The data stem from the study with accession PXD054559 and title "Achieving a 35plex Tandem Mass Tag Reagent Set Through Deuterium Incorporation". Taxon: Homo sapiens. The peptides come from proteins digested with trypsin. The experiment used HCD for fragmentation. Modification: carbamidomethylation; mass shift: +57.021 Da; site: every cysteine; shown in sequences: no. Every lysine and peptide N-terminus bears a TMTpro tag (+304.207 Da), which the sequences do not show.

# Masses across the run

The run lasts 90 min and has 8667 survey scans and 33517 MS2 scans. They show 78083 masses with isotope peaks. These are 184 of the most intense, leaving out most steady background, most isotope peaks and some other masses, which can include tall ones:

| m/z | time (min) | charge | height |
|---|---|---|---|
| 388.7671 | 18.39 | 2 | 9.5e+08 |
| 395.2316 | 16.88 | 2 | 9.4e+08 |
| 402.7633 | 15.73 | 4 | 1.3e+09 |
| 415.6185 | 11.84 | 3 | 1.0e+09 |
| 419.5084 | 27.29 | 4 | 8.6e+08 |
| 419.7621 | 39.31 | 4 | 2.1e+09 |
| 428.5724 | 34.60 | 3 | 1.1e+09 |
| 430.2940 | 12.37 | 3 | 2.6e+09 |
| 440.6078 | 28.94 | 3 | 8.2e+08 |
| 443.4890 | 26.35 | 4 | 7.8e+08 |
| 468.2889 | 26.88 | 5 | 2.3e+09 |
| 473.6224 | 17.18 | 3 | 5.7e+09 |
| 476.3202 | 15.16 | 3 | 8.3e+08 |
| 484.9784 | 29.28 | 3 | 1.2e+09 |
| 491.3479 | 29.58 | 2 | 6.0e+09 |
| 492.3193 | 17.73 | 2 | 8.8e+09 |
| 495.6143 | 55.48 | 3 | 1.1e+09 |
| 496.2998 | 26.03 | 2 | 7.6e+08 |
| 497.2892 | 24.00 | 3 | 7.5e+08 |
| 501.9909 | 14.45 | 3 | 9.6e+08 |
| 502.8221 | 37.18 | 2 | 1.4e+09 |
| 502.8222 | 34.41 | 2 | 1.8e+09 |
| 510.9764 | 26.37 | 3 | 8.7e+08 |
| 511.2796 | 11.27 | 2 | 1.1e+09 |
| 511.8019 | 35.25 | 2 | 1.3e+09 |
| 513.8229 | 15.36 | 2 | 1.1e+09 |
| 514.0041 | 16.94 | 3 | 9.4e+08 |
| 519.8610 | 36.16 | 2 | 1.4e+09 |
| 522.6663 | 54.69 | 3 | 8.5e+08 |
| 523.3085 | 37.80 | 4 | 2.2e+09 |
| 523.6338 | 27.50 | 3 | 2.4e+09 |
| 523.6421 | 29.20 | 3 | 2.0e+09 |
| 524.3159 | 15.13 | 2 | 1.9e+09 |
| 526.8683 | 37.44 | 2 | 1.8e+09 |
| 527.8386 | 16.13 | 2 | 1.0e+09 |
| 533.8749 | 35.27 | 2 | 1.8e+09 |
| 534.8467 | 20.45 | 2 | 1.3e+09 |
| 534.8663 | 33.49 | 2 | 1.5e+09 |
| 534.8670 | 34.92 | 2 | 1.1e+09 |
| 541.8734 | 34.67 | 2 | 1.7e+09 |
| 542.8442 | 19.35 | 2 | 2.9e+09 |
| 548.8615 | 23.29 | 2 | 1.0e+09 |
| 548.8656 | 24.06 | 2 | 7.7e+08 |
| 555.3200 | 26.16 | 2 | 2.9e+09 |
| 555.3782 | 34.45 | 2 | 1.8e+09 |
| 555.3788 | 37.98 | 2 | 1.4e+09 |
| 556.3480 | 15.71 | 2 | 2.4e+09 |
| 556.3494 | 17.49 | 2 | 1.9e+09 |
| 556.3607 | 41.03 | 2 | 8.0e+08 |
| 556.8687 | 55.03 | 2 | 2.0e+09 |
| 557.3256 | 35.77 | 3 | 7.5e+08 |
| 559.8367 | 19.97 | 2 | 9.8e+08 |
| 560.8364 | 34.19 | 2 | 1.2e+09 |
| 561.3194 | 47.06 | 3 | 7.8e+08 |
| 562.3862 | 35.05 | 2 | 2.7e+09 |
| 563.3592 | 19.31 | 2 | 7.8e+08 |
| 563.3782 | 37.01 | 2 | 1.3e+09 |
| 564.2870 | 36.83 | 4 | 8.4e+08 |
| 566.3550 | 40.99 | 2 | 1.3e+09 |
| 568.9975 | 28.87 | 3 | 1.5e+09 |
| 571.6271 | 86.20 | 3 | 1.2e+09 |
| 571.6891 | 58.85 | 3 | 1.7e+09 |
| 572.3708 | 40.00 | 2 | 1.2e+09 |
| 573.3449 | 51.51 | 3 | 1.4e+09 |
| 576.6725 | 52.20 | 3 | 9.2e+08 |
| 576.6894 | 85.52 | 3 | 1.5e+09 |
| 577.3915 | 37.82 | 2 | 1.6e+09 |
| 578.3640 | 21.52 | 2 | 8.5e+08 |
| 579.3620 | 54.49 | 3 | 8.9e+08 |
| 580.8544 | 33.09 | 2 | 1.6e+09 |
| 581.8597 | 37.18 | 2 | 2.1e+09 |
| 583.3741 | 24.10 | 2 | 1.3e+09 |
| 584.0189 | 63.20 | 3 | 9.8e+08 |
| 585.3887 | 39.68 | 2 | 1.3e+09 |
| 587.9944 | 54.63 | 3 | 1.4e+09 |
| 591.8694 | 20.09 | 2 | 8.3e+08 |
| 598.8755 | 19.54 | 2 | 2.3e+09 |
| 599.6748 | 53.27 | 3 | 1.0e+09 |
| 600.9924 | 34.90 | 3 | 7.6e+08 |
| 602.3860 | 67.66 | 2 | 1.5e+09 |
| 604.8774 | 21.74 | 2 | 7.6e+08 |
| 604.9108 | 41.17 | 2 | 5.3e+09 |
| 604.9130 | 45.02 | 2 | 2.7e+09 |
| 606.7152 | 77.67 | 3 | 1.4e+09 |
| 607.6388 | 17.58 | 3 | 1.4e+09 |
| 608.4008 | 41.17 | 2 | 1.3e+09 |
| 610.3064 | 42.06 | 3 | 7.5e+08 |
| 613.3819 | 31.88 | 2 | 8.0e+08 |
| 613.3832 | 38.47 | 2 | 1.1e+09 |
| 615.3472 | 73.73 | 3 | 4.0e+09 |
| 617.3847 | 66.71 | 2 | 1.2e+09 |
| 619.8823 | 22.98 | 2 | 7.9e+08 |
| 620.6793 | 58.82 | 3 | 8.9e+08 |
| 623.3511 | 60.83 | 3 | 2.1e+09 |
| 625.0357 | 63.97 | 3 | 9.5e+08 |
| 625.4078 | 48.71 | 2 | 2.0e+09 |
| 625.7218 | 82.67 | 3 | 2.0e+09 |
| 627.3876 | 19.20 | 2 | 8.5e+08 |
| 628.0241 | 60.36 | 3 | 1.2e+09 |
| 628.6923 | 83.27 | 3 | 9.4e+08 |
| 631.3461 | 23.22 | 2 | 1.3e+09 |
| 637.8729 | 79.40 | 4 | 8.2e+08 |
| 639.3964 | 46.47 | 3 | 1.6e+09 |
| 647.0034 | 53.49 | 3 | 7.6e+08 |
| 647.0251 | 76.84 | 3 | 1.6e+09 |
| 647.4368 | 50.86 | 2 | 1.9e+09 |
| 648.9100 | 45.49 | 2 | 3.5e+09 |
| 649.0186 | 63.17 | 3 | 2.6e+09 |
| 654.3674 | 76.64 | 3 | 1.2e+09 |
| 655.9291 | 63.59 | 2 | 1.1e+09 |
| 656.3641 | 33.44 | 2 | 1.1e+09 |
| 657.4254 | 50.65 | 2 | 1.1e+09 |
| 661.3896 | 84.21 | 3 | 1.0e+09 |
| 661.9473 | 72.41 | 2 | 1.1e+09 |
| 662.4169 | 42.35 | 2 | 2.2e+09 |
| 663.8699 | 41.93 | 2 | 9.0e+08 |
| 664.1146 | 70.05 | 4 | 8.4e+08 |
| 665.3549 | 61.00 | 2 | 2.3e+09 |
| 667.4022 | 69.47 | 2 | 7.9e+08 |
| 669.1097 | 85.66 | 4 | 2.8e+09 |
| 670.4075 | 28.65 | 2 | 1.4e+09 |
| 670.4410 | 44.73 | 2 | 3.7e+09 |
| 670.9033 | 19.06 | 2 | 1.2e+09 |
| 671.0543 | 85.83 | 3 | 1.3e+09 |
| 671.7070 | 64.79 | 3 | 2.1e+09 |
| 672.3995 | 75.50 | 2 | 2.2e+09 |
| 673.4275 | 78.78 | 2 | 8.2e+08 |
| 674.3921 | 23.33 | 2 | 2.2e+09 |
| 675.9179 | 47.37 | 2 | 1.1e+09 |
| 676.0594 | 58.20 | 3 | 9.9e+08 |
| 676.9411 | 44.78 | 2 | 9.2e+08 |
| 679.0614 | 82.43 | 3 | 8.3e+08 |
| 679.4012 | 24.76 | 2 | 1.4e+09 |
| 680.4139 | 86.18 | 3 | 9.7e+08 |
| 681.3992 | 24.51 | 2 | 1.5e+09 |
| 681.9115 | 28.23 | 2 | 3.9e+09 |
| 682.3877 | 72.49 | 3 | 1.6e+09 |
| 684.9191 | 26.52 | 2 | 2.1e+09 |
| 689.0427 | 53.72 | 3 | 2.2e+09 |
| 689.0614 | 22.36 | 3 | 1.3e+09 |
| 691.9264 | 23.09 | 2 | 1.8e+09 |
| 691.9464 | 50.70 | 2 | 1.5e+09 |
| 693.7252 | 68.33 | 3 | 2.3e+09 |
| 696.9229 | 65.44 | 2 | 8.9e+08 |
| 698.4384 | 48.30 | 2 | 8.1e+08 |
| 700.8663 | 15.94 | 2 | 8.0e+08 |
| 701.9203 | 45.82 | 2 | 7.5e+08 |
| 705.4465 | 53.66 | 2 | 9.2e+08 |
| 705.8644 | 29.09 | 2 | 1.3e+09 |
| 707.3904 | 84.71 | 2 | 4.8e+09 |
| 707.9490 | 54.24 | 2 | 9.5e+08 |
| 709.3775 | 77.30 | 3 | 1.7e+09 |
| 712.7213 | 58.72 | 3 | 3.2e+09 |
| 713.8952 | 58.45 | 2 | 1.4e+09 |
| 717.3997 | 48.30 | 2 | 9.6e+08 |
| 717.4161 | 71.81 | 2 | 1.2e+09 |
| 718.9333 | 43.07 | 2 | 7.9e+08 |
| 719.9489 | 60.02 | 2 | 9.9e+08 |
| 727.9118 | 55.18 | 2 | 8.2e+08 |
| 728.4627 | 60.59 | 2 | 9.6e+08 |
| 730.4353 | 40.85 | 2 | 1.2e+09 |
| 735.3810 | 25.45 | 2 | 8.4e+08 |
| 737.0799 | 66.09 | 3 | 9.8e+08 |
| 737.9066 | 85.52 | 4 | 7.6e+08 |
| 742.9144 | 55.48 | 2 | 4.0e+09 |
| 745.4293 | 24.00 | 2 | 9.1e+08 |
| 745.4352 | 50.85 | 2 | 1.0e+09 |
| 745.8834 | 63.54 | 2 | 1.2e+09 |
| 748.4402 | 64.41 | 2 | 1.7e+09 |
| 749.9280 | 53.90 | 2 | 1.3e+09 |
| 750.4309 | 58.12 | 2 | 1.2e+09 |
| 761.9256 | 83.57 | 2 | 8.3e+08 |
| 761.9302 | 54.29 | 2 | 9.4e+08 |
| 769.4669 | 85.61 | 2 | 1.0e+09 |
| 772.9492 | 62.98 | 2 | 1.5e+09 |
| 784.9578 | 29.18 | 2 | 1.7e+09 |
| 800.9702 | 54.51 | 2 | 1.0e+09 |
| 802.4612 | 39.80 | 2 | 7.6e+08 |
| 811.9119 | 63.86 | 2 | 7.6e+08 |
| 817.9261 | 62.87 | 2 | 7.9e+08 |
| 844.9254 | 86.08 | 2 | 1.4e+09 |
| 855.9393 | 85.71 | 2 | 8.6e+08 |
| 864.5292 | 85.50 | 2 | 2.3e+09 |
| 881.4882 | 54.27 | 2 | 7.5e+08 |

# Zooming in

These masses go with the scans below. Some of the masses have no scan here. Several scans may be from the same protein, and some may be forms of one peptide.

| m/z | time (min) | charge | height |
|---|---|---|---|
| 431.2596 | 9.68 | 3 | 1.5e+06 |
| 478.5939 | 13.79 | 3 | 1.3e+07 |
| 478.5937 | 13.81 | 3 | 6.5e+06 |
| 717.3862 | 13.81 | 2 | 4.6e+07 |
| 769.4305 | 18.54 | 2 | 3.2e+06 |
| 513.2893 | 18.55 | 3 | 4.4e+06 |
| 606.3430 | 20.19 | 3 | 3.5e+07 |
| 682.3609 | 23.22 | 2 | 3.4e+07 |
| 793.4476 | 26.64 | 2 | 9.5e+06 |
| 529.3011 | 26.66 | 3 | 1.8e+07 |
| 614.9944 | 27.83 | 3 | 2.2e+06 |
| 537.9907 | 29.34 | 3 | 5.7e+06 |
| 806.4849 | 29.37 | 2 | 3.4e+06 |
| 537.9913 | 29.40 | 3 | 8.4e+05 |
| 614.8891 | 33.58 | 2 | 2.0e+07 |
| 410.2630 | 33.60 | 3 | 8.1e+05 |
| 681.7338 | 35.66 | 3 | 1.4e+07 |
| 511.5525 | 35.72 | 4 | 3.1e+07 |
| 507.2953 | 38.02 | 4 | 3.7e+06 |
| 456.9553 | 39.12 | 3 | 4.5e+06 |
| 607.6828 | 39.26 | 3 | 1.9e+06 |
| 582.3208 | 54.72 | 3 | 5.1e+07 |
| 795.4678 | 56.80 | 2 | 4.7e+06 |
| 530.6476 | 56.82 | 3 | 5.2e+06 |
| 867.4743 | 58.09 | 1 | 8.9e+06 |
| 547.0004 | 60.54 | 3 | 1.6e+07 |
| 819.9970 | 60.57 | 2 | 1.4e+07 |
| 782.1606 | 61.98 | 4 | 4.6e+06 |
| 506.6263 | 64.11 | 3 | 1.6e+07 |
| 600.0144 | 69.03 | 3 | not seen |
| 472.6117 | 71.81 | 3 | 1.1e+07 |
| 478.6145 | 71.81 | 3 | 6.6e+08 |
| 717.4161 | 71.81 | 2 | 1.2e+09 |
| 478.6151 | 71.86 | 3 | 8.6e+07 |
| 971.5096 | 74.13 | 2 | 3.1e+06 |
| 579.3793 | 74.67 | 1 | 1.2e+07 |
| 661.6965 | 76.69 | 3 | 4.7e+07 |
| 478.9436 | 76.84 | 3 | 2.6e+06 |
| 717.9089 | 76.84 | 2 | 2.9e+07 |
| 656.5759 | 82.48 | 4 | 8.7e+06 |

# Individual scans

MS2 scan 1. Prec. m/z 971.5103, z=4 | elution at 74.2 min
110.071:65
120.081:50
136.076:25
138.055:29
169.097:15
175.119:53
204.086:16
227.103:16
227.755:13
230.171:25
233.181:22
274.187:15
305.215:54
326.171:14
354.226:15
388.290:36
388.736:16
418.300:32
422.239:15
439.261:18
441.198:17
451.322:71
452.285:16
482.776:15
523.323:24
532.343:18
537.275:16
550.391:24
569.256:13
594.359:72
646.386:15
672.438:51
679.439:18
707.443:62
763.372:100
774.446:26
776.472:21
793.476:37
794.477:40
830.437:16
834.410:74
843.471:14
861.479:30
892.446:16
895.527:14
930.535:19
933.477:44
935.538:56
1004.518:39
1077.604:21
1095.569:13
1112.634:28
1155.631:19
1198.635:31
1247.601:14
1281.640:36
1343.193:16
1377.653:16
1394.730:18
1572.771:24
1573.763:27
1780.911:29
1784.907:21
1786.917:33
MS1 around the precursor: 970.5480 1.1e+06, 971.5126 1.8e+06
Peak annotations:
175.119 → y1
537.275 → y4
763.372 → y6
834.410 → y7
933.477 → y8
1004.518 → y9
1247.601 → y11
1572.771 → y14
452.285 → b1
523.323 → b2
594.359 → b3
707.443 → b4
794.477 → b5
895.527 → b6
1198.635 → b9
935.538 → b13++
1155.631 → b17++
776.472 → b5-H2O
169.097 → internal PA
227.103 → internal EP
326.171 → internal PEV
441.198 → internal PEVD
569.256 → internal PVENE
672.438 → internal PAAK
120.081 → F immonium
305.215 → whole tag
1573.763 → y14 iso1
Top candidate: FAALSTSSEPAAKPEVDPVENEAVAPEFTNR via the M+1 peak
Estimated confidence: 98%
Lower-ranked matches: none
Protein: Large ribosomal subunit protein uL18m (MRPL18, Q9H0U6)

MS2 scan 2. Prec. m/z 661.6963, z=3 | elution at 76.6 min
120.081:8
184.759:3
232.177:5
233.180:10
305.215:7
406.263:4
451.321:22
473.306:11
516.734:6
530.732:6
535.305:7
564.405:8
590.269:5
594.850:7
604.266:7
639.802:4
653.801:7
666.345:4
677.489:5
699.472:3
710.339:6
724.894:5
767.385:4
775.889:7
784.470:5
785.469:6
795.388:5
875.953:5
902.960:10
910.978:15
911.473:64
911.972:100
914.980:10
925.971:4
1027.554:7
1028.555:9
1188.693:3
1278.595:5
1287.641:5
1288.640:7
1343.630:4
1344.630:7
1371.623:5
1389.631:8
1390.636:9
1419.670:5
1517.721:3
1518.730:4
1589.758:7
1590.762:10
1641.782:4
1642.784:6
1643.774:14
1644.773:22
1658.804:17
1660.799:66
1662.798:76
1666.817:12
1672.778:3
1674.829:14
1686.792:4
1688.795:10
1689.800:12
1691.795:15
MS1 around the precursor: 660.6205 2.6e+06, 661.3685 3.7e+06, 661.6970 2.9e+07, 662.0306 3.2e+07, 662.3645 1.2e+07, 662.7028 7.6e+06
Peak annotations:
451.321 → y1
564.405 → y2
677.489 → y3
1188.693 → y7
594.850 → y7++
724.894 → y9++
406.263 → b1
535.305 → b2
666.345 → b3
795.388 → b4
1419.670 → b9
120.081 → F immonium
305.215 → whole tag
Top candidate: TEMENEFVLIK and a sodium ion in place of a proton (+21.982 Da), position not fixed by the fragments
Estimated confidence: 40%
Lower-ranked matches: none
Protein: Keratin, type II cytoskeletal 8 (KRT8, P05787) (or a close relative), if the peptide is right

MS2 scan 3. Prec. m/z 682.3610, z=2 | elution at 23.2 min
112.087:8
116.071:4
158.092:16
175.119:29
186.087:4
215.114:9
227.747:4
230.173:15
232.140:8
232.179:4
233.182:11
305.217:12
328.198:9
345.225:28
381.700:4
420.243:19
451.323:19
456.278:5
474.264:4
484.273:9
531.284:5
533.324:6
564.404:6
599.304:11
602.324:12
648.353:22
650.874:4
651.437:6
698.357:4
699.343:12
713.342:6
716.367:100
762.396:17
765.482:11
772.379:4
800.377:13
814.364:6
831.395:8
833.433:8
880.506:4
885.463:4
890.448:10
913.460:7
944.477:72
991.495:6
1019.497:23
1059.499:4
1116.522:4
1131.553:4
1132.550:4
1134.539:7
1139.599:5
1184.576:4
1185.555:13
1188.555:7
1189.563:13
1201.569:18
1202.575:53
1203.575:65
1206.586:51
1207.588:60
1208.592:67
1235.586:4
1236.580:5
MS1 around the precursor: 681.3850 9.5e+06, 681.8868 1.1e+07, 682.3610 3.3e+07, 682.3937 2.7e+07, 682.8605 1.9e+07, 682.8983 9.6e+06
Peak annotations:
175.119 → y1
232.140 → y2
345.225 → y3
474.264 → y4
531.284 → y5
602.324 → y6
716.367 → y7
831.395 → y8
944.477 → y9
420.243 → b1
533.324 → b2
648.353 → b3
762.396 → b4
833.433 → b5
890.448 → b6
1019.497 → b7
158.092 → y1-NH3
215.114 → y2-NH3
328.198 → y3-NH3
698.357 → y7-H2O
699.343 → y7-NH3
814.364 → y8-NH3
991.495 → a7
186.087 → internal NA
112.087 → R-NH3 immonium
305.217 → whole tag
Top candidate: DLDNAGELGR
Estimated confidence: 99%
Lower-ranked matches: none
Protein: DNA-directed RNA polymerase I subunit RPA1 (POLR1A, O95602)

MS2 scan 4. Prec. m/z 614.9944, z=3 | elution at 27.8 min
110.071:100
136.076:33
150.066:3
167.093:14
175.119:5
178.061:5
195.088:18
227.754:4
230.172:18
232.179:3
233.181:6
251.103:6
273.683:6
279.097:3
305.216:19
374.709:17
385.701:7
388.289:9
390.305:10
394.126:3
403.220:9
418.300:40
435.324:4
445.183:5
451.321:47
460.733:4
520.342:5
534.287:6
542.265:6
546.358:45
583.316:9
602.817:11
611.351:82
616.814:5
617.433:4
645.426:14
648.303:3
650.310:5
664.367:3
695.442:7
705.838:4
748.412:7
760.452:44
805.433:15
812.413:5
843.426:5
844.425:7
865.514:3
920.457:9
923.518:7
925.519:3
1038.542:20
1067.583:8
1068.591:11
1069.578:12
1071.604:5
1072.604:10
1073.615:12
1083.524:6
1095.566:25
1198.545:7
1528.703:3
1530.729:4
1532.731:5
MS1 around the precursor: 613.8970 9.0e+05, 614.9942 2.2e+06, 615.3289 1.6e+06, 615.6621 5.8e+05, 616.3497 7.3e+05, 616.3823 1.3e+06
Peak annotations:
451.321 → y1
611.351 → y2
748.412 → y3
374.709 → y3++
805.433 → y4
403.220 → y4++
920.457 → y5
460.733 → y5++
1083.524 → y6
542.265 → y6++
1198.545 → y7
418.300 → b1
546.358 → b2
645.426 → b3
760.452 → b4
923.518 → b5
1038.542 → b6
1095.566 → b7
616.814 → b8++
390.305 → a1
617.433 → a3
167.093 → internal GH-CO
195.088 → internal GH
251.103 → internal DY-CO
279.097 → internal DY
394.126 → internal DYD
110.071 → H immonium
136.076 → Y immonium
305.216 → whole tag
Top candidate: IQVDYDGHCK
Estimated confidence: 99%
Lower-ranked matches: none
Protein: Follistatin-related protein 1 (FSTL1, Q12841)

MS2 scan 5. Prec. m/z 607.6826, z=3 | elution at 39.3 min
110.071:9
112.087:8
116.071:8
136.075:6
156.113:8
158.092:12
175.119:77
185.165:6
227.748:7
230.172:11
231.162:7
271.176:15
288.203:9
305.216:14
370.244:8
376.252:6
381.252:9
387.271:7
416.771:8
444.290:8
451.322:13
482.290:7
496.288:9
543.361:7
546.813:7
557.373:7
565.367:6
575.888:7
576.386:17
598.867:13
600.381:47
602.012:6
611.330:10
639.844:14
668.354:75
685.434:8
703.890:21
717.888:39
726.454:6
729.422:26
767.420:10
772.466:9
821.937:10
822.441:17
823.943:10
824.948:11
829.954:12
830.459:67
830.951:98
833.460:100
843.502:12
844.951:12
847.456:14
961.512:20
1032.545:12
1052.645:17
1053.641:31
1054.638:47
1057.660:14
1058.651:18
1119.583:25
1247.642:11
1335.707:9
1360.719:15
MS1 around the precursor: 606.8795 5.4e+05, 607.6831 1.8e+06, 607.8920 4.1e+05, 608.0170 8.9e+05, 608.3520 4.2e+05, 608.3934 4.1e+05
Peak annotations:
175.119 → y1
288.203 → y2
387.271 → y3
543.361 → y5
600.381 → y6
729.422 → y7
961.512 → y9
1032.545 → y10
1119.583 → y11
1247.642 → y12
1360.719 → y13
231.162 → b1++
496.288 → b6++
546.813 → b7++
611.330 → b8++
639.844 → b9++
1335.707 → b10
668.354 → b10++
717.888 → b11++
767.420 → b12++
158.092 → y1-NH3
271.176 → y2-NH3
370.244 → y3-NH3
557.373 → b2-NH3
685.434 → b3-NH3
772.466 → b4-NH3
843.502 → b5-NH3
602.012 → precursor-NH3+++
112.087 → R-NH3 immonium
305.216 → whole tag
Top candidate: RLQSAMTEGGVVLR
Estimated confidence: 99%
Lower-ranked matches: none
Protein: Large ribosomal subunit protein uL18m (MRPL18, Q9H0U6)

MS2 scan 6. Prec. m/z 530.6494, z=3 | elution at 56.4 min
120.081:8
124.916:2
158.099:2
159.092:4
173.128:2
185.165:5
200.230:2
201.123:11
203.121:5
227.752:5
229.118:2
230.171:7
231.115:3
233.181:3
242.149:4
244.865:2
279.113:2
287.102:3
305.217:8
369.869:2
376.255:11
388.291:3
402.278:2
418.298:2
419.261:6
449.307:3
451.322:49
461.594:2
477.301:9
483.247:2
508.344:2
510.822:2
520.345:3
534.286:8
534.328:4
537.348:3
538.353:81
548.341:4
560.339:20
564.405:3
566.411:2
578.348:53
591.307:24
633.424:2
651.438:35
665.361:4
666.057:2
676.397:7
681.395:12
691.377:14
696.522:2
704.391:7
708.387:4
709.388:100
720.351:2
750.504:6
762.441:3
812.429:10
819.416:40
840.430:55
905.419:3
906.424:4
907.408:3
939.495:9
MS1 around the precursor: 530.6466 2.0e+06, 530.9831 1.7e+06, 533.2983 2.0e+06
Peak annotations:
451.322 → y1
538.353 → y2
651.438 → y3
750.504 → y4
376.255 → b1
477.301 → b2
578.348 → b3
709.388 → b4
840.430 → b5
939.495 → b6
520.345 → y2-H2O
633.424 → y3-H2O
560.339 → b3-H2O
691.377 → b4-H2O
449.307 → a2
681.395 → a4
812.429 → a5
173.128 → internal LS-CO
201.123 → internal LS
203.121 → internal MV-CO
231.115 → internal MV
305.217 → whole tag
Top candidate: ATTMMVLSK
Estimated confidence: 99%
Lower-ranked matches: none
Protein: Asparaginyl-tRNA synthetase (NARS2, Q96I59)

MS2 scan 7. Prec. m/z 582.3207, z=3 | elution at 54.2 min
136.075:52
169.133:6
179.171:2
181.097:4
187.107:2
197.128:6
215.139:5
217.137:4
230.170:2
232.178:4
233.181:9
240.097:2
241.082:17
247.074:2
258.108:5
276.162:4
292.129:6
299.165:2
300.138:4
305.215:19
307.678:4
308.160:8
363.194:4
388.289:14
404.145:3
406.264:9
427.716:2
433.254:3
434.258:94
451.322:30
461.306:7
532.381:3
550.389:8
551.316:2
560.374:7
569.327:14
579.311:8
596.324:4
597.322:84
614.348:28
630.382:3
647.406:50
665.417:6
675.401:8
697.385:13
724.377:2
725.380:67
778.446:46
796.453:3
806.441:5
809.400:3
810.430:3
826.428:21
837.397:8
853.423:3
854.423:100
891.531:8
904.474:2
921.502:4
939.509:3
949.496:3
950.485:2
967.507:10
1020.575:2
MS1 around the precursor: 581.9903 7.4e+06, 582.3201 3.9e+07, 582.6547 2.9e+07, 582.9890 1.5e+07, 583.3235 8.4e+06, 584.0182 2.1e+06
Peak annotations:
451.322 → y1
550.389 → y2
647.406 → y3
778.446 → y4
891.531 → y5
1020.575 → y6
434.258 → b1
597.322 → b2
725.380 → b3
854.423 → b4
967.507 → b5
532.381 → y2-H2O
630.382 → y3-NH3
579.311 → b2-H2O
837.397 → b4-NH3
949.496 → b5-H2O
950.485 → b5-NH3
406.264 → a1
569.327 → a2
697.385 → a3
826.428 → a4
939.509 → a5
240.097 → internal QE-H2O
258.108 → internal QE
292.129 → internal YQ
136.075 → Y immonium
305.215 → whole tag
Top candidate: EYQELMN(-17.03)VK
Estimated confidence: 75%
Lower-ranked matches: none
Protein: Keratin, type II cytoskeletal 8 (KRT8, P05787) (or a close relative), if the peptide is right

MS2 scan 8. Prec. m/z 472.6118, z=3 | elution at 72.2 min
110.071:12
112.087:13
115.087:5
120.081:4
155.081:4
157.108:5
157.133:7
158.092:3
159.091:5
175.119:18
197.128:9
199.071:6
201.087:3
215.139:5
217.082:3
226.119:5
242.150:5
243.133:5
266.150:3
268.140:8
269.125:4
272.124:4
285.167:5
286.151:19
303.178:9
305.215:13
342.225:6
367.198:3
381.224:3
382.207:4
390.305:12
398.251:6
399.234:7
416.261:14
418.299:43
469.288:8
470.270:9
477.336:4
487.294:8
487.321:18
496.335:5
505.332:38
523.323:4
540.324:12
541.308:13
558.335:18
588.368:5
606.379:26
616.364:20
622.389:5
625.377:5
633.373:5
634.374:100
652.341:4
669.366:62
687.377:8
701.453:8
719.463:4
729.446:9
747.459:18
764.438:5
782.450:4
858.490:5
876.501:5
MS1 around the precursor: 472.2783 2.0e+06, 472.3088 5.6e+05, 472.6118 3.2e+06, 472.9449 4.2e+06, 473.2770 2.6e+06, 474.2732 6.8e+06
Peak annotations:
175.119 → y1
303.178 → y2
416.261 → y3
487.294 → y4
558.335 → y5
669.366 → y6
782.450 → y7
418.299 → b1
505.332 → b2
634.374 → b3
747.459 → b4
858.490 → b5
157.108 → y1-H2O
158.092 → y1-NH3
285.167 → y2-H2O
286.151 → y2-NH3
398.251 → y3-H2O
399.234 → y3-NH3
469.288 → y4-H2O
470.270 → y4-NH3
541.308 → y5-NH3
652.341 → y6-NH3
764.438 → y7-H2O
487.321 → b2-H2O
616.364 → b3-H2O
729.446 → b4-H2O
390.305 → a1
477.336 → a2
606.379 → a3
719.463 → a4
199.071 → internal SE-H2O
215.139 → internal EL-CO
217.082 → internal SE
242.150 → internal LQ
243.133 → internal EL
367.198 → internal LE(-18.01)AA
112.087 → R-NH3 immonium
305.215 → whole tag
Top candidate: LSELE(-18.01)AALQR
Estimated confidence: 90%
Lower-ranked matches: none
Protein: Keratin, type II cytoskeletal 8 (KRT8, P05787) (or a close relative)

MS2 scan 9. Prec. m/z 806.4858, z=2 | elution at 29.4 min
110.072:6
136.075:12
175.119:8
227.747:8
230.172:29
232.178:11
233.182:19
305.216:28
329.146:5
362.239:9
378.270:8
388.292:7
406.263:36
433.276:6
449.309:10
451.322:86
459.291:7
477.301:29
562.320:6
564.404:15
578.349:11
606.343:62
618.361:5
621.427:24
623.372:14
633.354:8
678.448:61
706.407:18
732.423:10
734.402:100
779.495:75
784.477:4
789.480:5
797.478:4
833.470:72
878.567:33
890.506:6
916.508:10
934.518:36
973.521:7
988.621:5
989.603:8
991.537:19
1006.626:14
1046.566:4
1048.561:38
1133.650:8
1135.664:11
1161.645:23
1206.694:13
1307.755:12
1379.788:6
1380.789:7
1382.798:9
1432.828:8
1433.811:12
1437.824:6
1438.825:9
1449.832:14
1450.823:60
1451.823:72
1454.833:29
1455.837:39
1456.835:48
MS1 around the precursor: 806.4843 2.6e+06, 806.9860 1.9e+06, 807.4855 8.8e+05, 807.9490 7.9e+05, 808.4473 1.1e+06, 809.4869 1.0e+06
Peak annotations:
451.322 → y1
564.404 → y2
621.427 → y3
678.448 → y4
779.495 → y5
878.567 → y6
1006.626 → y7
1135.664 → y8
1206.694 → y9
406.263 → b1
477.301 → b2
606.343 → b3
734.402 → b4
833.470 → b5
934.518 → b6
991.537 → b7
1048.561 → b8
1161.645 → b9
988.621 → y7-H2O
989.603 → y7-NH3
459.291 → b2-H2O
916.508 → b6-H2O
973.521 → b7-H2O
378.270 → a1
449.309 → a2
578.349 → a3
706.407 → a4
1133.650 → a9
797.478 → precursor-H2O++
329.146 → internal AEQ
305.216 → whole tag
Top candidate: TAEQVTGGIK
Estimated confidence: 99%
Lower-ranked matches: none
Protein: Platelet-activating factor acetylhydrolase IB subunit alpha1 (PAFAH1B3, Q15102)

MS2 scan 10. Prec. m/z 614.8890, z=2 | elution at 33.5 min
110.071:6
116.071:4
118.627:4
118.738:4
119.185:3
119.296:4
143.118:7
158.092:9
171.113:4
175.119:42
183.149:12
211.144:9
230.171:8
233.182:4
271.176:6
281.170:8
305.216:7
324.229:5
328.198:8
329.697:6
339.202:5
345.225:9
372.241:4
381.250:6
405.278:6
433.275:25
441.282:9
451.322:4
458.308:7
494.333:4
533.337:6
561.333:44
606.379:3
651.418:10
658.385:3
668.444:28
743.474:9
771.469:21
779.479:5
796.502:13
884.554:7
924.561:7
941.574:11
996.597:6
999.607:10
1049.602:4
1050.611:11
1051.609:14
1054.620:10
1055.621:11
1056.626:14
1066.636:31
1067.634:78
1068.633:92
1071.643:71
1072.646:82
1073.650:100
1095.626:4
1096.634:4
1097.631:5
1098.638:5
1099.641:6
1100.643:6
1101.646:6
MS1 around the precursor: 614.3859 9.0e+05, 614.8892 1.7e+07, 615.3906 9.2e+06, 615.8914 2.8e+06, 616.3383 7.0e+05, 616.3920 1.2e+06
Peak annotations:
175.119 → y1
345.225 → y3
458.308 → y4
668.444 → y6
796.502 → y7
433.275 → b1
561.333 → b2
658.385 → b3
771.469 → b4
884.554 → b5
941.574 → b6
158.092 → y1-NH3
271.176 → y2-NH3
328.198 → y3-NH3
441.282 → y4-NH3
651.418 → y6-NH3
779.479 → y7-NH3
405.278 → a1
533.337 → a2
743.474 → a4
606.379 → precursor-NH3++
324.229 → internal PII
339.202 → internal QPI
381.250 → internal PIIG
494.333 → internal PIIGI
305.216 → whole tag
Top candidate: QQPIIGIR
Estimated confidence: 99%
Lower-ranked matches: none
Protein: E3 ubiquitin-protein ligase MIB1 (MIB1, Q86YT6)

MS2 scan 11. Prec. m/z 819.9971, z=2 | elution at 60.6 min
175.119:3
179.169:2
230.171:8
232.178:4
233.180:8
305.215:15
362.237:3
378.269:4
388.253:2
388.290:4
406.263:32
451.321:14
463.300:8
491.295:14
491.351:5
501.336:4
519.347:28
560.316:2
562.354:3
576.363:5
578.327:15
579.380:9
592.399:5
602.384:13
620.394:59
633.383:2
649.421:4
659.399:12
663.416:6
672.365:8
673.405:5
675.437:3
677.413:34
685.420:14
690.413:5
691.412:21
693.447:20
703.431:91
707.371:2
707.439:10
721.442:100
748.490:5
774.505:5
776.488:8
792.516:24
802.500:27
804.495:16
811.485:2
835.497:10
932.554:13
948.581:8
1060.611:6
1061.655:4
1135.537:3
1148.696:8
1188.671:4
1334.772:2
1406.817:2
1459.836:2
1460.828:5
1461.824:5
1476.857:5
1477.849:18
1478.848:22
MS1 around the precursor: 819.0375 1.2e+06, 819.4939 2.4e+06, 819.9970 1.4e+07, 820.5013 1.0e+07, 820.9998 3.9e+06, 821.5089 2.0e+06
Peak annotations:
451.321 → y1
579.380 → y2
707.439 → y3
835.497 → y4
948.581 → y5
1148.696 → y7
491.295 → b1
578.327 → b2
691.412 → b3
804.495 → b4
932.554 → b5
1060.611 → b6
1188.671 → b7
562.354 → y2-NH3
690.413 → y3-NH3
560.316 → b2-H2O
673.405 → b3-H2O
463.300 → a1
663.416 → a3
811.485 → precursor-NH3++
305.215 → whole tag
Top candidate: WSLLQQQK
Estimated confidence: 99%
Lower-ranked matches: none
Protein: Keratin, type II cytoskeletal 8 (KRT8, P05787) (or a close relative)

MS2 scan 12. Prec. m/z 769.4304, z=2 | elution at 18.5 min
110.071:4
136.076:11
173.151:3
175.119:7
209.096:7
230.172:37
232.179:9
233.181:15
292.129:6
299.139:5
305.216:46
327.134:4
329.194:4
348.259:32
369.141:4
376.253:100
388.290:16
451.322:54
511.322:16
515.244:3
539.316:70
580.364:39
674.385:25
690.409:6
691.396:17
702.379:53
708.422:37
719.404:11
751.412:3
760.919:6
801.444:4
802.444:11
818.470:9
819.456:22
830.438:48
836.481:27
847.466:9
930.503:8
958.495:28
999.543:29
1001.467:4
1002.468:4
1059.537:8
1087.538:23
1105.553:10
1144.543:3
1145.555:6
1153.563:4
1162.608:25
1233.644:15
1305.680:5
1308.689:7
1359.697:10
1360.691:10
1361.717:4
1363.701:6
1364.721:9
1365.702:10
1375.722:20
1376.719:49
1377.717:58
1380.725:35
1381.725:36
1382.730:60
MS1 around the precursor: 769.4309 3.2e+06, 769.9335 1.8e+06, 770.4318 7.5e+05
Peak annotations:
451.322 → y1
580.364 → y2
708.422 → y3
836.481 → y4
999.543 → y5
1162.608 → y6
376.253 → b1
539.316 → b2
702.379 → b3
830.438 → b4
958.495 → b5
1087.538 → b6
690.409 → y3-H2O
691.396 → y3-NH3
818.470 → y4-H2O
819.456 → y4-NH3
348.259 → a1
511.322 → a2
674.385 → a3
802.444 → a4
930.503 → a5
760.919 → precursor-NH3++
292.129 → internal YQ
299.139 → internal YY-CO
327.134 → internal YY
136.076 → Y immonium
305.216 → whole tag
Top candidate: AYYQQEK
Estimated confidence: 99%
Lower-ranked matches: none
Protein: DNA-directed RNA polymerase I subunit RPA1 (POLR1A, O95602)

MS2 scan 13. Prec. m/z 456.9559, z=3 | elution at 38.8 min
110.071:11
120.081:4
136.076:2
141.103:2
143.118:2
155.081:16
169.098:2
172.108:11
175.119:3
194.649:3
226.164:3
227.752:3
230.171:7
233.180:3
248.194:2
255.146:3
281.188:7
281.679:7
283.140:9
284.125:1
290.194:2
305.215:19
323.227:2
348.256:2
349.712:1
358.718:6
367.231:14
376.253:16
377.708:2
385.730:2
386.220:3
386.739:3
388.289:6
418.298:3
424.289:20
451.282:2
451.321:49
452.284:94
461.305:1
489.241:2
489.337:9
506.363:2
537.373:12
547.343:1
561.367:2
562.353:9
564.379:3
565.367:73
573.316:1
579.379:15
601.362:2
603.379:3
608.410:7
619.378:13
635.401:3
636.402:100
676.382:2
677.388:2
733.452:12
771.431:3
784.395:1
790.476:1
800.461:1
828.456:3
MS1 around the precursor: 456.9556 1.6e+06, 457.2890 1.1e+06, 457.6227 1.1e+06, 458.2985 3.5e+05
Peak annotations:
451.321 → y1
226.164 → y1++
579.379 → y2
290.194 → y2++
367.231 → y4++
452.284 → b1
565.367 → b2
636.402 → b3
733.452 → b4
790.476 → b5
561.367 → y2-H2O
562.353 → y2-NH3
281.679 → y2-NH3++
619.378 → y3-NH3
358.718 → y4-NH3++
424.289 → a1
537.373 → a2
608.410 → a3
451.282 → precursor-NH3+++
141.103 → internal AP-CO
155.081 → internal PG
169.098 → internal AP
283.140 → internal PGQ
120.081 → F immonium
305.215 → whole tag
Top candidate: FIAPGQK
Estimated confidence: 99%
Lower-ranked matches: none
Protein: Asparaginyl-tRNA synthetase (NARS2, Q96I59)

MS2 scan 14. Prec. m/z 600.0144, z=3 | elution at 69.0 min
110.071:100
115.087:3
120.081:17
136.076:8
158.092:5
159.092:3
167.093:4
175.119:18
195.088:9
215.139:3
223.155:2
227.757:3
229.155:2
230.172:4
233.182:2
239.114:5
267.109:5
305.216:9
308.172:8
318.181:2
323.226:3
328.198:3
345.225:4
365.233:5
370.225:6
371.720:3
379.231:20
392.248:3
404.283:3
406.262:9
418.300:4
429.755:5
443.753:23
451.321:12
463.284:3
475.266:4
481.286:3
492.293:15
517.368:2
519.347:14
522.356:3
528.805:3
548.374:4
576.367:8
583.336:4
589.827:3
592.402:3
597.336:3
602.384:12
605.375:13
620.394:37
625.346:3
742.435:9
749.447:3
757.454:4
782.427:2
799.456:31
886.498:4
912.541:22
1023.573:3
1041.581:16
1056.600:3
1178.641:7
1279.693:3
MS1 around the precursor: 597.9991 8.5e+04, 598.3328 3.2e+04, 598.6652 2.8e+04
Peak annotations:
175.119 → y1
345.225 → y3
492.293 → y4
605.375 → y5
742.435 → y6
371.720 → y6++
799.456 → y7
912.541 → y8
1041.581 → y9
1178.641 → y10
589.827 → y10++
1279.693 → y11
406.262 → b1
519.347 → b2
620.394 → b3
757.454 → b4
379.231 → b4++
886.498 → b5
443.753 → b5++
1056.600 → b7
528.805 → b7++
597.336 → b8++
158.092 → y1-NH3
328.198 → y3-NH3
475.266 → y4-NH3
782.427 → y7-NH3
1023.573 → y9-H2O
602.384 → b3-H2O
370.225 → b4-H2O++
592.402 → a3
167.093 → internal GH-CO
195.088 → internal GH
215.139 → internal LT
239.114 → internal TH
267.109 → internal HE
308.172 → internal IGH
318.181 → internal IFG
110.071 → H immonium
120.081 → F immonium
305.216 → whole tag
Top candidate: TLTHEIGHIFGLR
Estimated confidence: 99%
Lower-ranked matches: none
Protein: Archaemetzincin-2 (AMZ2, Q86W34)

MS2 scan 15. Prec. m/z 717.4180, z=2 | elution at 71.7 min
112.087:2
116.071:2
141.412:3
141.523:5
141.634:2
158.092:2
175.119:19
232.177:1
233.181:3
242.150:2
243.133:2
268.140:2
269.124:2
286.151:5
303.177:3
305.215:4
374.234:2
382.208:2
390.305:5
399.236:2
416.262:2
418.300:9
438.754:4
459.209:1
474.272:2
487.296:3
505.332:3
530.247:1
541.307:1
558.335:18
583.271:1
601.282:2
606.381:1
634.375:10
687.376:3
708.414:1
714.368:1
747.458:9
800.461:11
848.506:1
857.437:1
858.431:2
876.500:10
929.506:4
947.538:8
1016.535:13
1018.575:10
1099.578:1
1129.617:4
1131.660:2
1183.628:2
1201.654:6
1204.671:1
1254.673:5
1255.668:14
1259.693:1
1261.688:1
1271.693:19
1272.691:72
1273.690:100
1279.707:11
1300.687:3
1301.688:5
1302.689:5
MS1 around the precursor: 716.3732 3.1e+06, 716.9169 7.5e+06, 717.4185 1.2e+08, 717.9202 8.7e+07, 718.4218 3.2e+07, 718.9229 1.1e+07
Compared with scan 8, this peptide measures about 18.01 Da heavier. Recurring here: that scan's b2, b3, b4, y1, y2, y3, y4 and y5. Shifted by that mass: scan 8's b5 to 876.500, y6 to 687.376, y7 to 800.461.
Peak annotations:
175.119 → y1
303.177 → y2
416.262 → y3
487.296 → y4
558.335 → y5
687.376 → y6
800.461 → y7
929.506 → y8
1016.535 → y9
418.300 → b1
505.332 → b2
634.375 → b3
747.458 → b4
876.500 → b5
947.538 → b6
1018.575 → b7
1131.660 → b8
158.092 → y1-NH3
286.151 → y2-NH3
399.236 → y3-NH3
541.307 → y5-NH3
390.305 → a1
606.381 → a3
848.506 → a5
708.414 → precursor-H2O++
459.209 → internal SELE
112.087 → R-NH3 immonium
305.215 → whole tag
Top candidate: LSELEAALQR
Estimated confidence: 99%
Lower-ranked matches: none
Protein: Keratin, type II cytoskeletal 8 (KRT8, P05787) (or a close relative)

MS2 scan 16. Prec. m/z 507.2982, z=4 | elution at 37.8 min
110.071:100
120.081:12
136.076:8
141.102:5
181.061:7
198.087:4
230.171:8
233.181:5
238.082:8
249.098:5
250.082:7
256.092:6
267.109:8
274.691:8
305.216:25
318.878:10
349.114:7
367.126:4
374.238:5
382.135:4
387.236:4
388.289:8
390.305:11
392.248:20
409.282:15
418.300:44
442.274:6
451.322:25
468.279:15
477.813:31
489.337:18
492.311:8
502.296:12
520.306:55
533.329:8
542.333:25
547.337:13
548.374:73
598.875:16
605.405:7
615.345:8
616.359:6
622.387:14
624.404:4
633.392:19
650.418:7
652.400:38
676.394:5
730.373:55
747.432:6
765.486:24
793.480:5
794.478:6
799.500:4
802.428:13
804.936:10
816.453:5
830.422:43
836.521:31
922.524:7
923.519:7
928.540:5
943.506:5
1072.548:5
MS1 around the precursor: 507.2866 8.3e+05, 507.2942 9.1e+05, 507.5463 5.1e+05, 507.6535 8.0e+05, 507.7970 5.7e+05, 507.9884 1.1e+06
Peak annotations:
451.322 → y1
548.374 → y2
274.691 → y2++
409.282 → y4++
477.813 → y5++
318.878 → y5+++
542.333 → y6++
598.875 → y7++
804.936 → y11++
418.300 → b1
547.337 → b2
830.422 → b5
943.506 → b6
1072.548 → b7
533.329 → y6-H2O++
390.305 → a1
616.359 → a3
802.428 → a5
249.098 → internal EH-H2O
267.109 → internal EH
110.071 → H immonium
305.216 → whole tag
Top candidate: LEN(-17.03)GELEHIRPK
Estimated confidence: 70%
Lower-ranked matches: none
Protein: Platelet-activating factor acetylhydrolase IB subunit alpha1 (PAFAH1B3, Q15102), if the peptide is right

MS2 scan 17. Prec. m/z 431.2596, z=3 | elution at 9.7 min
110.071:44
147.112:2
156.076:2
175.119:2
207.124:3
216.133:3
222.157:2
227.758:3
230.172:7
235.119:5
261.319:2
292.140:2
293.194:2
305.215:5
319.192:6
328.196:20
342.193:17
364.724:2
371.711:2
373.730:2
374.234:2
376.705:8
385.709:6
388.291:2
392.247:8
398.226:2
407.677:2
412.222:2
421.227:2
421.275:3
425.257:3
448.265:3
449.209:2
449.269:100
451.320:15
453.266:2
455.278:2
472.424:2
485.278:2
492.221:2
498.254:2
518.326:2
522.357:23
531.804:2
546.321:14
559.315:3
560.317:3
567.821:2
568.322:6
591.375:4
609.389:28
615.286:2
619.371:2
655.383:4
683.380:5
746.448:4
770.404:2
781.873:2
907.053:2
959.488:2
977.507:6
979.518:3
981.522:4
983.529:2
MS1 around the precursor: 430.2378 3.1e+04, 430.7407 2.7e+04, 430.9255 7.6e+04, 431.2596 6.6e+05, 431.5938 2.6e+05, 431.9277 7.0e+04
Peak annotations:
451.320 → y1
522.357 → y2
609.389 → y3
746.448 → y4
373.730 → y4++
392.247 → b1
449.269 → b2
546.321 → b3
683.380 → b4
342.193 → b4++
770.404 → b5
385.709 → b5++
421.227 → b6++
591.375 → y3-H2O
364.724 → y4-H2O++
376.705 → b5-H2O++
412.222 → b6-H2O++
421.275 → a2
518.326 → a3
655.383 → a4
425.257 → precursor-H2O+++
207.124 → internal PH-CO
235.119 → internal PH
292.140 → internal GPH
110.071 → H immonium
305.215 → whole tag
Top candidate: SGPHSAK
Estimated confidence: 99%
Lower-ranked matches: none
Protein: Cystathionine beta-synthase (CBS, P35520)

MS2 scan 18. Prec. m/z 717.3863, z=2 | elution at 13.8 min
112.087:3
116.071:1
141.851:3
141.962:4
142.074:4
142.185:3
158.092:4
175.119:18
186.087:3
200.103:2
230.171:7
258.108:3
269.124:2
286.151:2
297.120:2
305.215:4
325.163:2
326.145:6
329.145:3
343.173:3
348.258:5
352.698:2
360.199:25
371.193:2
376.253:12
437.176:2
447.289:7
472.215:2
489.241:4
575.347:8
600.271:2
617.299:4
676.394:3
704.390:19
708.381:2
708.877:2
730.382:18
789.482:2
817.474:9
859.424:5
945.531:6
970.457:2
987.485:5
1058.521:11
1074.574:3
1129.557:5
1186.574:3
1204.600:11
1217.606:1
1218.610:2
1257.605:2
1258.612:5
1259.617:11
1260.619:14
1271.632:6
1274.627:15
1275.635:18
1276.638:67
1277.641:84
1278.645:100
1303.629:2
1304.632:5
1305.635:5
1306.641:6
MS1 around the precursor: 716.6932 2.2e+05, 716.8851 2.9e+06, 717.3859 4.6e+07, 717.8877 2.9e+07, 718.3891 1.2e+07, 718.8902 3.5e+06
Peak annotations:
175.119 → y1
360.199 → y3
489.241 → y4
617.299 → y5
730.382 → y6
859.424 → y7
987.485 → y8
1058.521 → y9
376.253 → b1
447.289 → b2
575.347 → b3
704.390 → b4
817.474 → b5
945.531 → b6
1074.574 → b7
158.092 → y1-NH3
286.151 → y2-NH3
343.173 → y3-NH3
472.215 → y4-NH3
600.271 → y5-NH3
970.457 → y8-NH3
348.258 → a1
676.394 → a4
789.482 → a5
708.381 → precursor-H2O++
708.877 → precursor-NH3++
329.145 → internal AQE
371.193 → internal QEL
112.087 → R-NH3 immonium
305.215 → whole tag
Top candidate: AAQELQEGQR
Estimated confidence: 99%
Lower-ranked matches: none
Protein: Cystathionine beta-synthase (CBS, P35520)

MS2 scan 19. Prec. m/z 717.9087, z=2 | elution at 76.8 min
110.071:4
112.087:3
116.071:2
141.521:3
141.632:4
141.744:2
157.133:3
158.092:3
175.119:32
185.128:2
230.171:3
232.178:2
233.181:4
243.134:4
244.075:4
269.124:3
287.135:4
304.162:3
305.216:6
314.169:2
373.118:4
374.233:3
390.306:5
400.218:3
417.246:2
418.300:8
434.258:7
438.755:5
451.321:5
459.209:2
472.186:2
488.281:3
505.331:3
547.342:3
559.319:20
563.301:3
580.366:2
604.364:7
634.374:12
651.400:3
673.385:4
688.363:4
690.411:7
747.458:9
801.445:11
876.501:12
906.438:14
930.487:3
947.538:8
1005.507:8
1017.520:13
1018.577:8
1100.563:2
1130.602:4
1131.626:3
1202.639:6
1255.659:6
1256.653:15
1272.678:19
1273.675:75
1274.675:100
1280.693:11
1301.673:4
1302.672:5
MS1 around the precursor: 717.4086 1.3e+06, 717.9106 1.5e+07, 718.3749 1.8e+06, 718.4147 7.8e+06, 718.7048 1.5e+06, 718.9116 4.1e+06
Compared with scan 15, the neutral mass is about 0.98 Da heavier. Shared peaks include that scan's b1, b2, b3, b4, b5, b6, b7 and y1. Shifted by that mass: that scan's y2 to 304.162, y3 to 417.246, y4 to 488.281, y5 to 559.319, y6 to 688.363.
Peak annotations:
175.119 → y1
304.162 → y2
417.246 → y3
488.281 → y4
559.319 → y5
688.363 → y6
801.445 → y7
930.487 → y8
1017.520 → y9
418.300 → b1
505.331 → b2
634.374 → b3
747.458 → b4
876.501 → b5
947.538 → b6
1018.577 → b7
158.092 → y1-NH3
287.135 → y2-NH3
400.218 → y3-NH3
390.306 → a1
314.169 → internal LEA
459.209 → internal SELE
112.087 → R-NH3 immonium
305.216 → whole tag
Top candidate: LSELEAALQ(+0.98)R
Estimated confidence: 99%
Lower-ranked matches: none
Protein: Keratin, type II cytoskeletal 8 (KRT8, P05787) (or a close relative)

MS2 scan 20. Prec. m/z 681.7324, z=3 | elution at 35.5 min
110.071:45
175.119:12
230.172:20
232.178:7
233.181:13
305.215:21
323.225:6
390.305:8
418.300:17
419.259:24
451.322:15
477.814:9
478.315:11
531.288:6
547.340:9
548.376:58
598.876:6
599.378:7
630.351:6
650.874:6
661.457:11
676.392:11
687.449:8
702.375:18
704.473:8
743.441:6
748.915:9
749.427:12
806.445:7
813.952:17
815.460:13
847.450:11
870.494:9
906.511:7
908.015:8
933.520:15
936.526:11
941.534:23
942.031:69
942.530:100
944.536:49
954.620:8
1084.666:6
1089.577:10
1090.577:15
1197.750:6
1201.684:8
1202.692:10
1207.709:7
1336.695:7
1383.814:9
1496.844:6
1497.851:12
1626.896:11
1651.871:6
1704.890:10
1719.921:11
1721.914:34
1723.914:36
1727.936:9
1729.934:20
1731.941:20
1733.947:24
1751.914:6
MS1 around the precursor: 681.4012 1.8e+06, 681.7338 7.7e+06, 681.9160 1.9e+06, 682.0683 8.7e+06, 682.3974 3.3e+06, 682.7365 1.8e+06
Peak annotations:
451.322 → y1
548.376 → y2
704.473 → y3
954.620 → y5
477.814 → y5++
598.876 → y7++
1496.844 → y10
418.300 → b1
547.340 → b2
847.450 → b5
1089.577 → b7
687.449 → y3-NH3
942.530 → b6-H2O
390.305 → a1
110.071 → H immonium
305.215 → whole tag
599.378 → y7++ iso1
Top candidate: LENGELEHIRPK
Estimated confidence: 99%
Lower-ranked matches: none
Protein: Platelet-activating factor acetylhydrolase IB subunit alpha1 (PAFAH1B3, Q15102)

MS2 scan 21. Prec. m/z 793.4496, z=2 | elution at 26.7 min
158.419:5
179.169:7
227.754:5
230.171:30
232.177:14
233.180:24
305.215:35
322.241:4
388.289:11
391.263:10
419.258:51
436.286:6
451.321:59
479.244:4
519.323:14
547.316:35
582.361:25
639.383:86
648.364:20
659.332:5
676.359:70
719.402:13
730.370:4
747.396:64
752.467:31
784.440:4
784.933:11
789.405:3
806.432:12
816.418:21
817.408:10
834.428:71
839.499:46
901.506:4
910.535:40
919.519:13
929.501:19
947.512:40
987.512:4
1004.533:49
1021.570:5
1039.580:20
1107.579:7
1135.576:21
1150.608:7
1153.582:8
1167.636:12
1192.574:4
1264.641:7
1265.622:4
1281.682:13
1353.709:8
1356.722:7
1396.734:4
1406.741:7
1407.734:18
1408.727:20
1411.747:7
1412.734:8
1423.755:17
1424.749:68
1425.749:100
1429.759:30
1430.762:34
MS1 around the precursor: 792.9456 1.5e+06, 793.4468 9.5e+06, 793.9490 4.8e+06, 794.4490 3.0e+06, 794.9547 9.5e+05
Peak annotations:
451.321 → y1
582.361 → y2
639.383 → y3
752.467 → y4
839.499 → y5
910.535 → y6
1039.580 → y7
1167.636 → y8
419.258 → b1
547.316 → b2
676.359 → b3
747.396 → b4
834.428 → b5
947.512 → b6
1004.533 → b7
1135.576 → b8
1021.570 → y7-H2O
1150.608 → y8-NH3
659.332 → b3-NH3
730.370 → b4-NH3
816.418 → b5-H2O
817.408 → b5-NH3
929.501 → b6-H2O
987.512 → b7-NH3
391.263 → a1
519.323 → a2
648.364 → a3
719.402 → a4
806.432 → a5
919.519 → a6
1107.579 → a8
784.440 → precursor-H2O++
784.933 → precursor-NH3++
305.215 → whole tag
Top candidate: NQEASLGMK
Estimated confidence: 99%
Lower-ranked matches: none
Protein: SPATS2-like protein (SPATS2L, Q9NUQ6)

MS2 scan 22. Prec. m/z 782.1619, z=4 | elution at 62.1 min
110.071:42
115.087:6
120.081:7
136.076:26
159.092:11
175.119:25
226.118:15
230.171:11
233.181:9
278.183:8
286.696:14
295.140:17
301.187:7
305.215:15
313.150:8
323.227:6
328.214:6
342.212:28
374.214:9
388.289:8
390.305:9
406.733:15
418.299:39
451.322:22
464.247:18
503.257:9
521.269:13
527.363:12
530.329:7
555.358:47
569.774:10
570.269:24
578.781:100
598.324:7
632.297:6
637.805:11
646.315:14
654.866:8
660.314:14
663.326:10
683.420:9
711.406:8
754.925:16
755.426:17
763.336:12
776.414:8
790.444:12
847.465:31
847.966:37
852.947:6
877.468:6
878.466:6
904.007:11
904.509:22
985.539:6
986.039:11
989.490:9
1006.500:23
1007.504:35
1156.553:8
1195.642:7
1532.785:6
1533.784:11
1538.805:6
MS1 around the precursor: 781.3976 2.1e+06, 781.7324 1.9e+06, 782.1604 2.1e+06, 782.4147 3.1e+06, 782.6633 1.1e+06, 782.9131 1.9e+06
Peak annotations:
175.119 → y1
374.214 → y3
503.257 → y4
632.297 → y5
763.336 → y6
1195.642 → y7
598.324 → y7++
654.866 → y8++
711.406 → y9++
754.925 → y10++
790.444 → y11++
847.465 → y12++
904.007 → y13++
985.539 → y14++
418.299 → b1
555.358 → b2
278.183 → b2++
683.420 → b3
342.212 → b3++
406.733 → b4++
464.247 → b5++
521.269 → b6++
1156.553 → b7
578.781 → b7++
660.314 → b8++
569.774 → b7-H2O++
570.269 → b7-NH3++
390.305 → a1
527.363 → a2
110.071 → H immonium
136.076 → Y immonium
305.215 → whole tag
755.426 → y10++ iso1
847.966 → y12++ iso1
904.509 → y13++ iso1
986.039 → y14++ iso1
Top candidate: LHQEDNDYINASLIKMEEAQR
Estimated confidence: 99%
Lower-ranked matches: none
Protein: Tyrosine-protein phosphatase non-receptor type 1 (PTPN1, P18031)

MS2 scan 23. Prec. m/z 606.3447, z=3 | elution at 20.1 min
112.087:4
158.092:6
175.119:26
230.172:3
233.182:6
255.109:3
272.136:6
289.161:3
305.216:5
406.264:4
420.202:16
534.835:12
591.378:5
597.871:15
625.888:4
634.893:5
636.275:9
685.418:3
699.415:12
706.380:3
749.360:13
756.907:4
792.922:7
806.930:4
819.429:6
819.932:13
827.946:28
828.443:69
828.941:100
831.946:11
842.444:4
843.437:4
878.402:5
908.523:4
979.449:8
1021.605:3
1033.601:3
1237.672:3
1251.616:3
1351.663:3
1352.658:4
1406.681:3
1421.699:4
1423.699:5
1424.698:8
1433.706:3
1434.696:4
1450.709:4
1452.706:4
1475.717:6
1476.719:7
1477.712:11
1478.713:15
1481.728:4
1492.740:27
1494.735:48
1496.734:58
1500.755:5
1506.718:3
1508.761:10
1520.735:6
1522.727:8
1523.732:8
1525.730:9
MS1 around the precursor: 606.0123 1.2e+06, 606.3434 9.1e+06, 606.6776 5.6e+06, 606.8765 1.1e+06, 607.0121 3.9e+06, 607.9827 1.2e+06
Peak annotations:
175.119 → y1
289.161 → y2
420.202 → y3
636.275 → y5
749.360 → y6
878.402 → y7
979.449 → y8
706.380 → y9++
406.264 → b1
534.835 → b4++
591.378 → b5++
634.893 → b6++
699.415 → b7++
158.092 → y1-NH3
272.136 → y2-NH3
625.888 → b6-H2O++
112.087 → R-NH3 immonium
305.216 → whole tag
Top candidate: TKTEISEMNR
Estimated confidence: 99%
Lower-ranked matches: none
Protein: Keratin, type II cytoskeletal 8 (KRT8, P05787) (or a close relative)

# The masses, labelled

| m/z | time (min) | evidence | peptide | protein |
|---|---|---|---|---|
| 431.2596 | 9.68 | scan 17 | SGPHSAK | CBS |
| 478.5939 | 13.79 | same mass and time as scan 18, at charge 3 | AAQELQEGQR | CBS |
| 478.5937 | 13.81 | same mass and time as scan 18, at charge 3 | AAQELQEGQR | CBS |
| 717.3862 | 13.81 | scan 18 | AAQELQEGQR | CBS |
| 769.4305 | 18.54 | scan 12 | AYYQQEK | POLR1A |
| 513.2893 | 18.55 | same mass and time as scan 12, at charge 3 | AYYQQEK | POLR1A |
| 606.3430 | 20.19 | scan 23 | TKTEISEMNR | KRT8 (or a close relative) |
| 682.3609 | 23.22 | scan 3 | DLDNAGELGR | POLR1A |
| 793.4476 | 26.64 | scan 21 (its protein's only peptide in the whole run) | NQEASLGMK | SPATS2L (rests on one peptide) |
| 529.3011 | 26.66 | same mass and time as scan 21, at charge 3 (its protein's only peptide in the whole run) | NQEASLGMK | SPATS2L (rests on one peptide) |
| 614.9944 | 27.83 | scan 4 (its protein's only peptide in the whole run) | IQVDYDGHCK | FSTL1 (rests on one peptide) |
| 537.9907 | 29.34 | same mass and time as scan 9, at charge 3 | TAEQVTGGIK | PAFAH1B3 |
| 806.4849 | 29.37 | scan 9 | TAEQVTGGIK | PAFAH1B3 |
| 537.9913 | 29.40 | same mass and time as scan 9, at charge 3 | TAEQVTGGIK | PAFAH1B3 |
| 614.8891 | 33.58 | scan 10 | QQPIIGIR | MIB1 |
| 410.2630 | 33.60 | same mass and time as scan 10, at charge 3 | QQPIIGIR | MIB1 |
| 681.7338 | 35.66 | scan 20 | LENGELEHIRPK | PAFAH1B3 |
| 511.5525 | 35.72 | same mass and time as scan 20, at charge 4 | LENGELEHIRPK | PAFAH1B3 |
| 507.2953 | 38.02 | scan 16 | LEN(-17.03)GELEHIRPK (uncertain) | PAFAH1B3, if the peptide is right |
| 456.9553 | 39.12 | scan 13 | FIAPGQK | NARS2 |
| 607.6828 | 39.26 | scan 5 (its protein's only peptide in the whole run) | RLQSAMTEGGVVLR | MRPL18 (rests on one peptide) |
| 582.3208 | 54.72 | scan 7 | EYQELMN(-17.03)VK (uncertain) | KRT8 (or a close relative), if the peptide is right |
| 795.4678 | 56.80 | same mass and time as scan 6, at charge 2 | ATTMMVLSK | NARS2 |
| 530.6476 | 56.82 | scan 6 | ATTMMVLSK | NARS2 |
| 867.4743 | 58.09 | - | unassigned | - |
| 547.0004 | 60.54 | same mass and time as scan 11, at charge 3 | WSLLQQQK | KRT8 (or a close relative) |
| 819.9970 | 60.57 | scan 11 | WSLLQQQK | KRT8 (or a close relative) |
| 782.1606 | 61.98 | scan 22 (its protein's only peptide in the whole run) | LHQEDNDYINASLIKMEEAQR | PTPN1 (rests on one peptide) |
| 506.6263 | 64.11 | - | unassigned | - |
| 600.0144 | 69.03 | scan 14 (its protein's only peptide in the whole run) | TLTHEIGHIFGLR | AMZ2 (rests on one peptide) |
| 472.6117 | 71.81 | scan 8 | LSELE(-18.01)AALQR | KRT8 (or a close relative) |
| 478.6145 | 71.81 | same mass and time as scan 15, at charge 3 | LSELEAALQR | KRT8 (or a close relative) |
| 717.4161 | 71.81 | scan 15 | LSELEAALQR | KRT8 (or a close relative) |
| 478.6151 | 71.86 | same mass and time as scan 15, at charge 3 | LSELEAALQR | KRT8 (or a close relative) |
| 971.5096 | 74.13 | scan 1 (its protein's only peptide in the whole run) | FAALSTSSEPAAKPEVDPVENEAVAPEFTNR via the M+1 peak | MRPL18 (rests on one peptide) |
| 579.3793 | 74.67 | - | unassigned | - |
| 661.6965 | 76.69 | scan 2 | TEMENEFVLIK plus a sodium ion in place of a proton (+21.982 Da), site not determined (only a guess) | KRT8 (or a close relative), if the peptide is right |
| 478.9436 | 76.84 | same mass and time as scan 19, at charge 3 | LSELEAALQ(+0.98)R | KRT8 (or a close relative) |
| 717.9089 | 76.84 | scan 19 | LSELEAALQ(+0.98)R | KRT8 (or a close relative) |
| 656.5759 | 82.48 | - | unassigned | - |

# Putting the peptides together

- Scans 1 and 5: 2 peptides of Large ribosomal subunit protein uL18m (MRPL18, Q9H0U6). These scans cover residues 21-51 and 160-173 of its 180 residues.
- Scans 3 and 12: 2 peptides of DNA-directed RNA polymerase I subunit RPA1 (POLR1A, O95602). These scans cover residues 1325-1331 and 1376-1385 of its 1720 residues.
- Scans 6 and 13: 2 peptides of Asparaginyl-tRNA synthetase (NARS2, Q96I59). These scans cover residues 282-290 and 301-307 of its 477 residues.
- Scans 8, 11, 15, 19 and 23: 3 peptides of Keratin, type II cytoskeletal 8 (KRT8, P05787). These scans cover residues 123-130, 303-312 and 353-362 of its 483 residues. Scans 2 and 7 may belong here too.
- Scans 9 and 20: 2 peptides of Platelet-activating factor acetylhydrolase IB subunit alpha1 (PAFAH1B3, Q15102). These scans cover residues 84-95 and 109-118 of its 231 residues. Scan 16 may belong here too.
- Scans 17 and 18: 2 peptides of Cystathionine beta-synthase (CBS, P35520). These scans cover residues 19-25 and 360-369 of its 551 residues.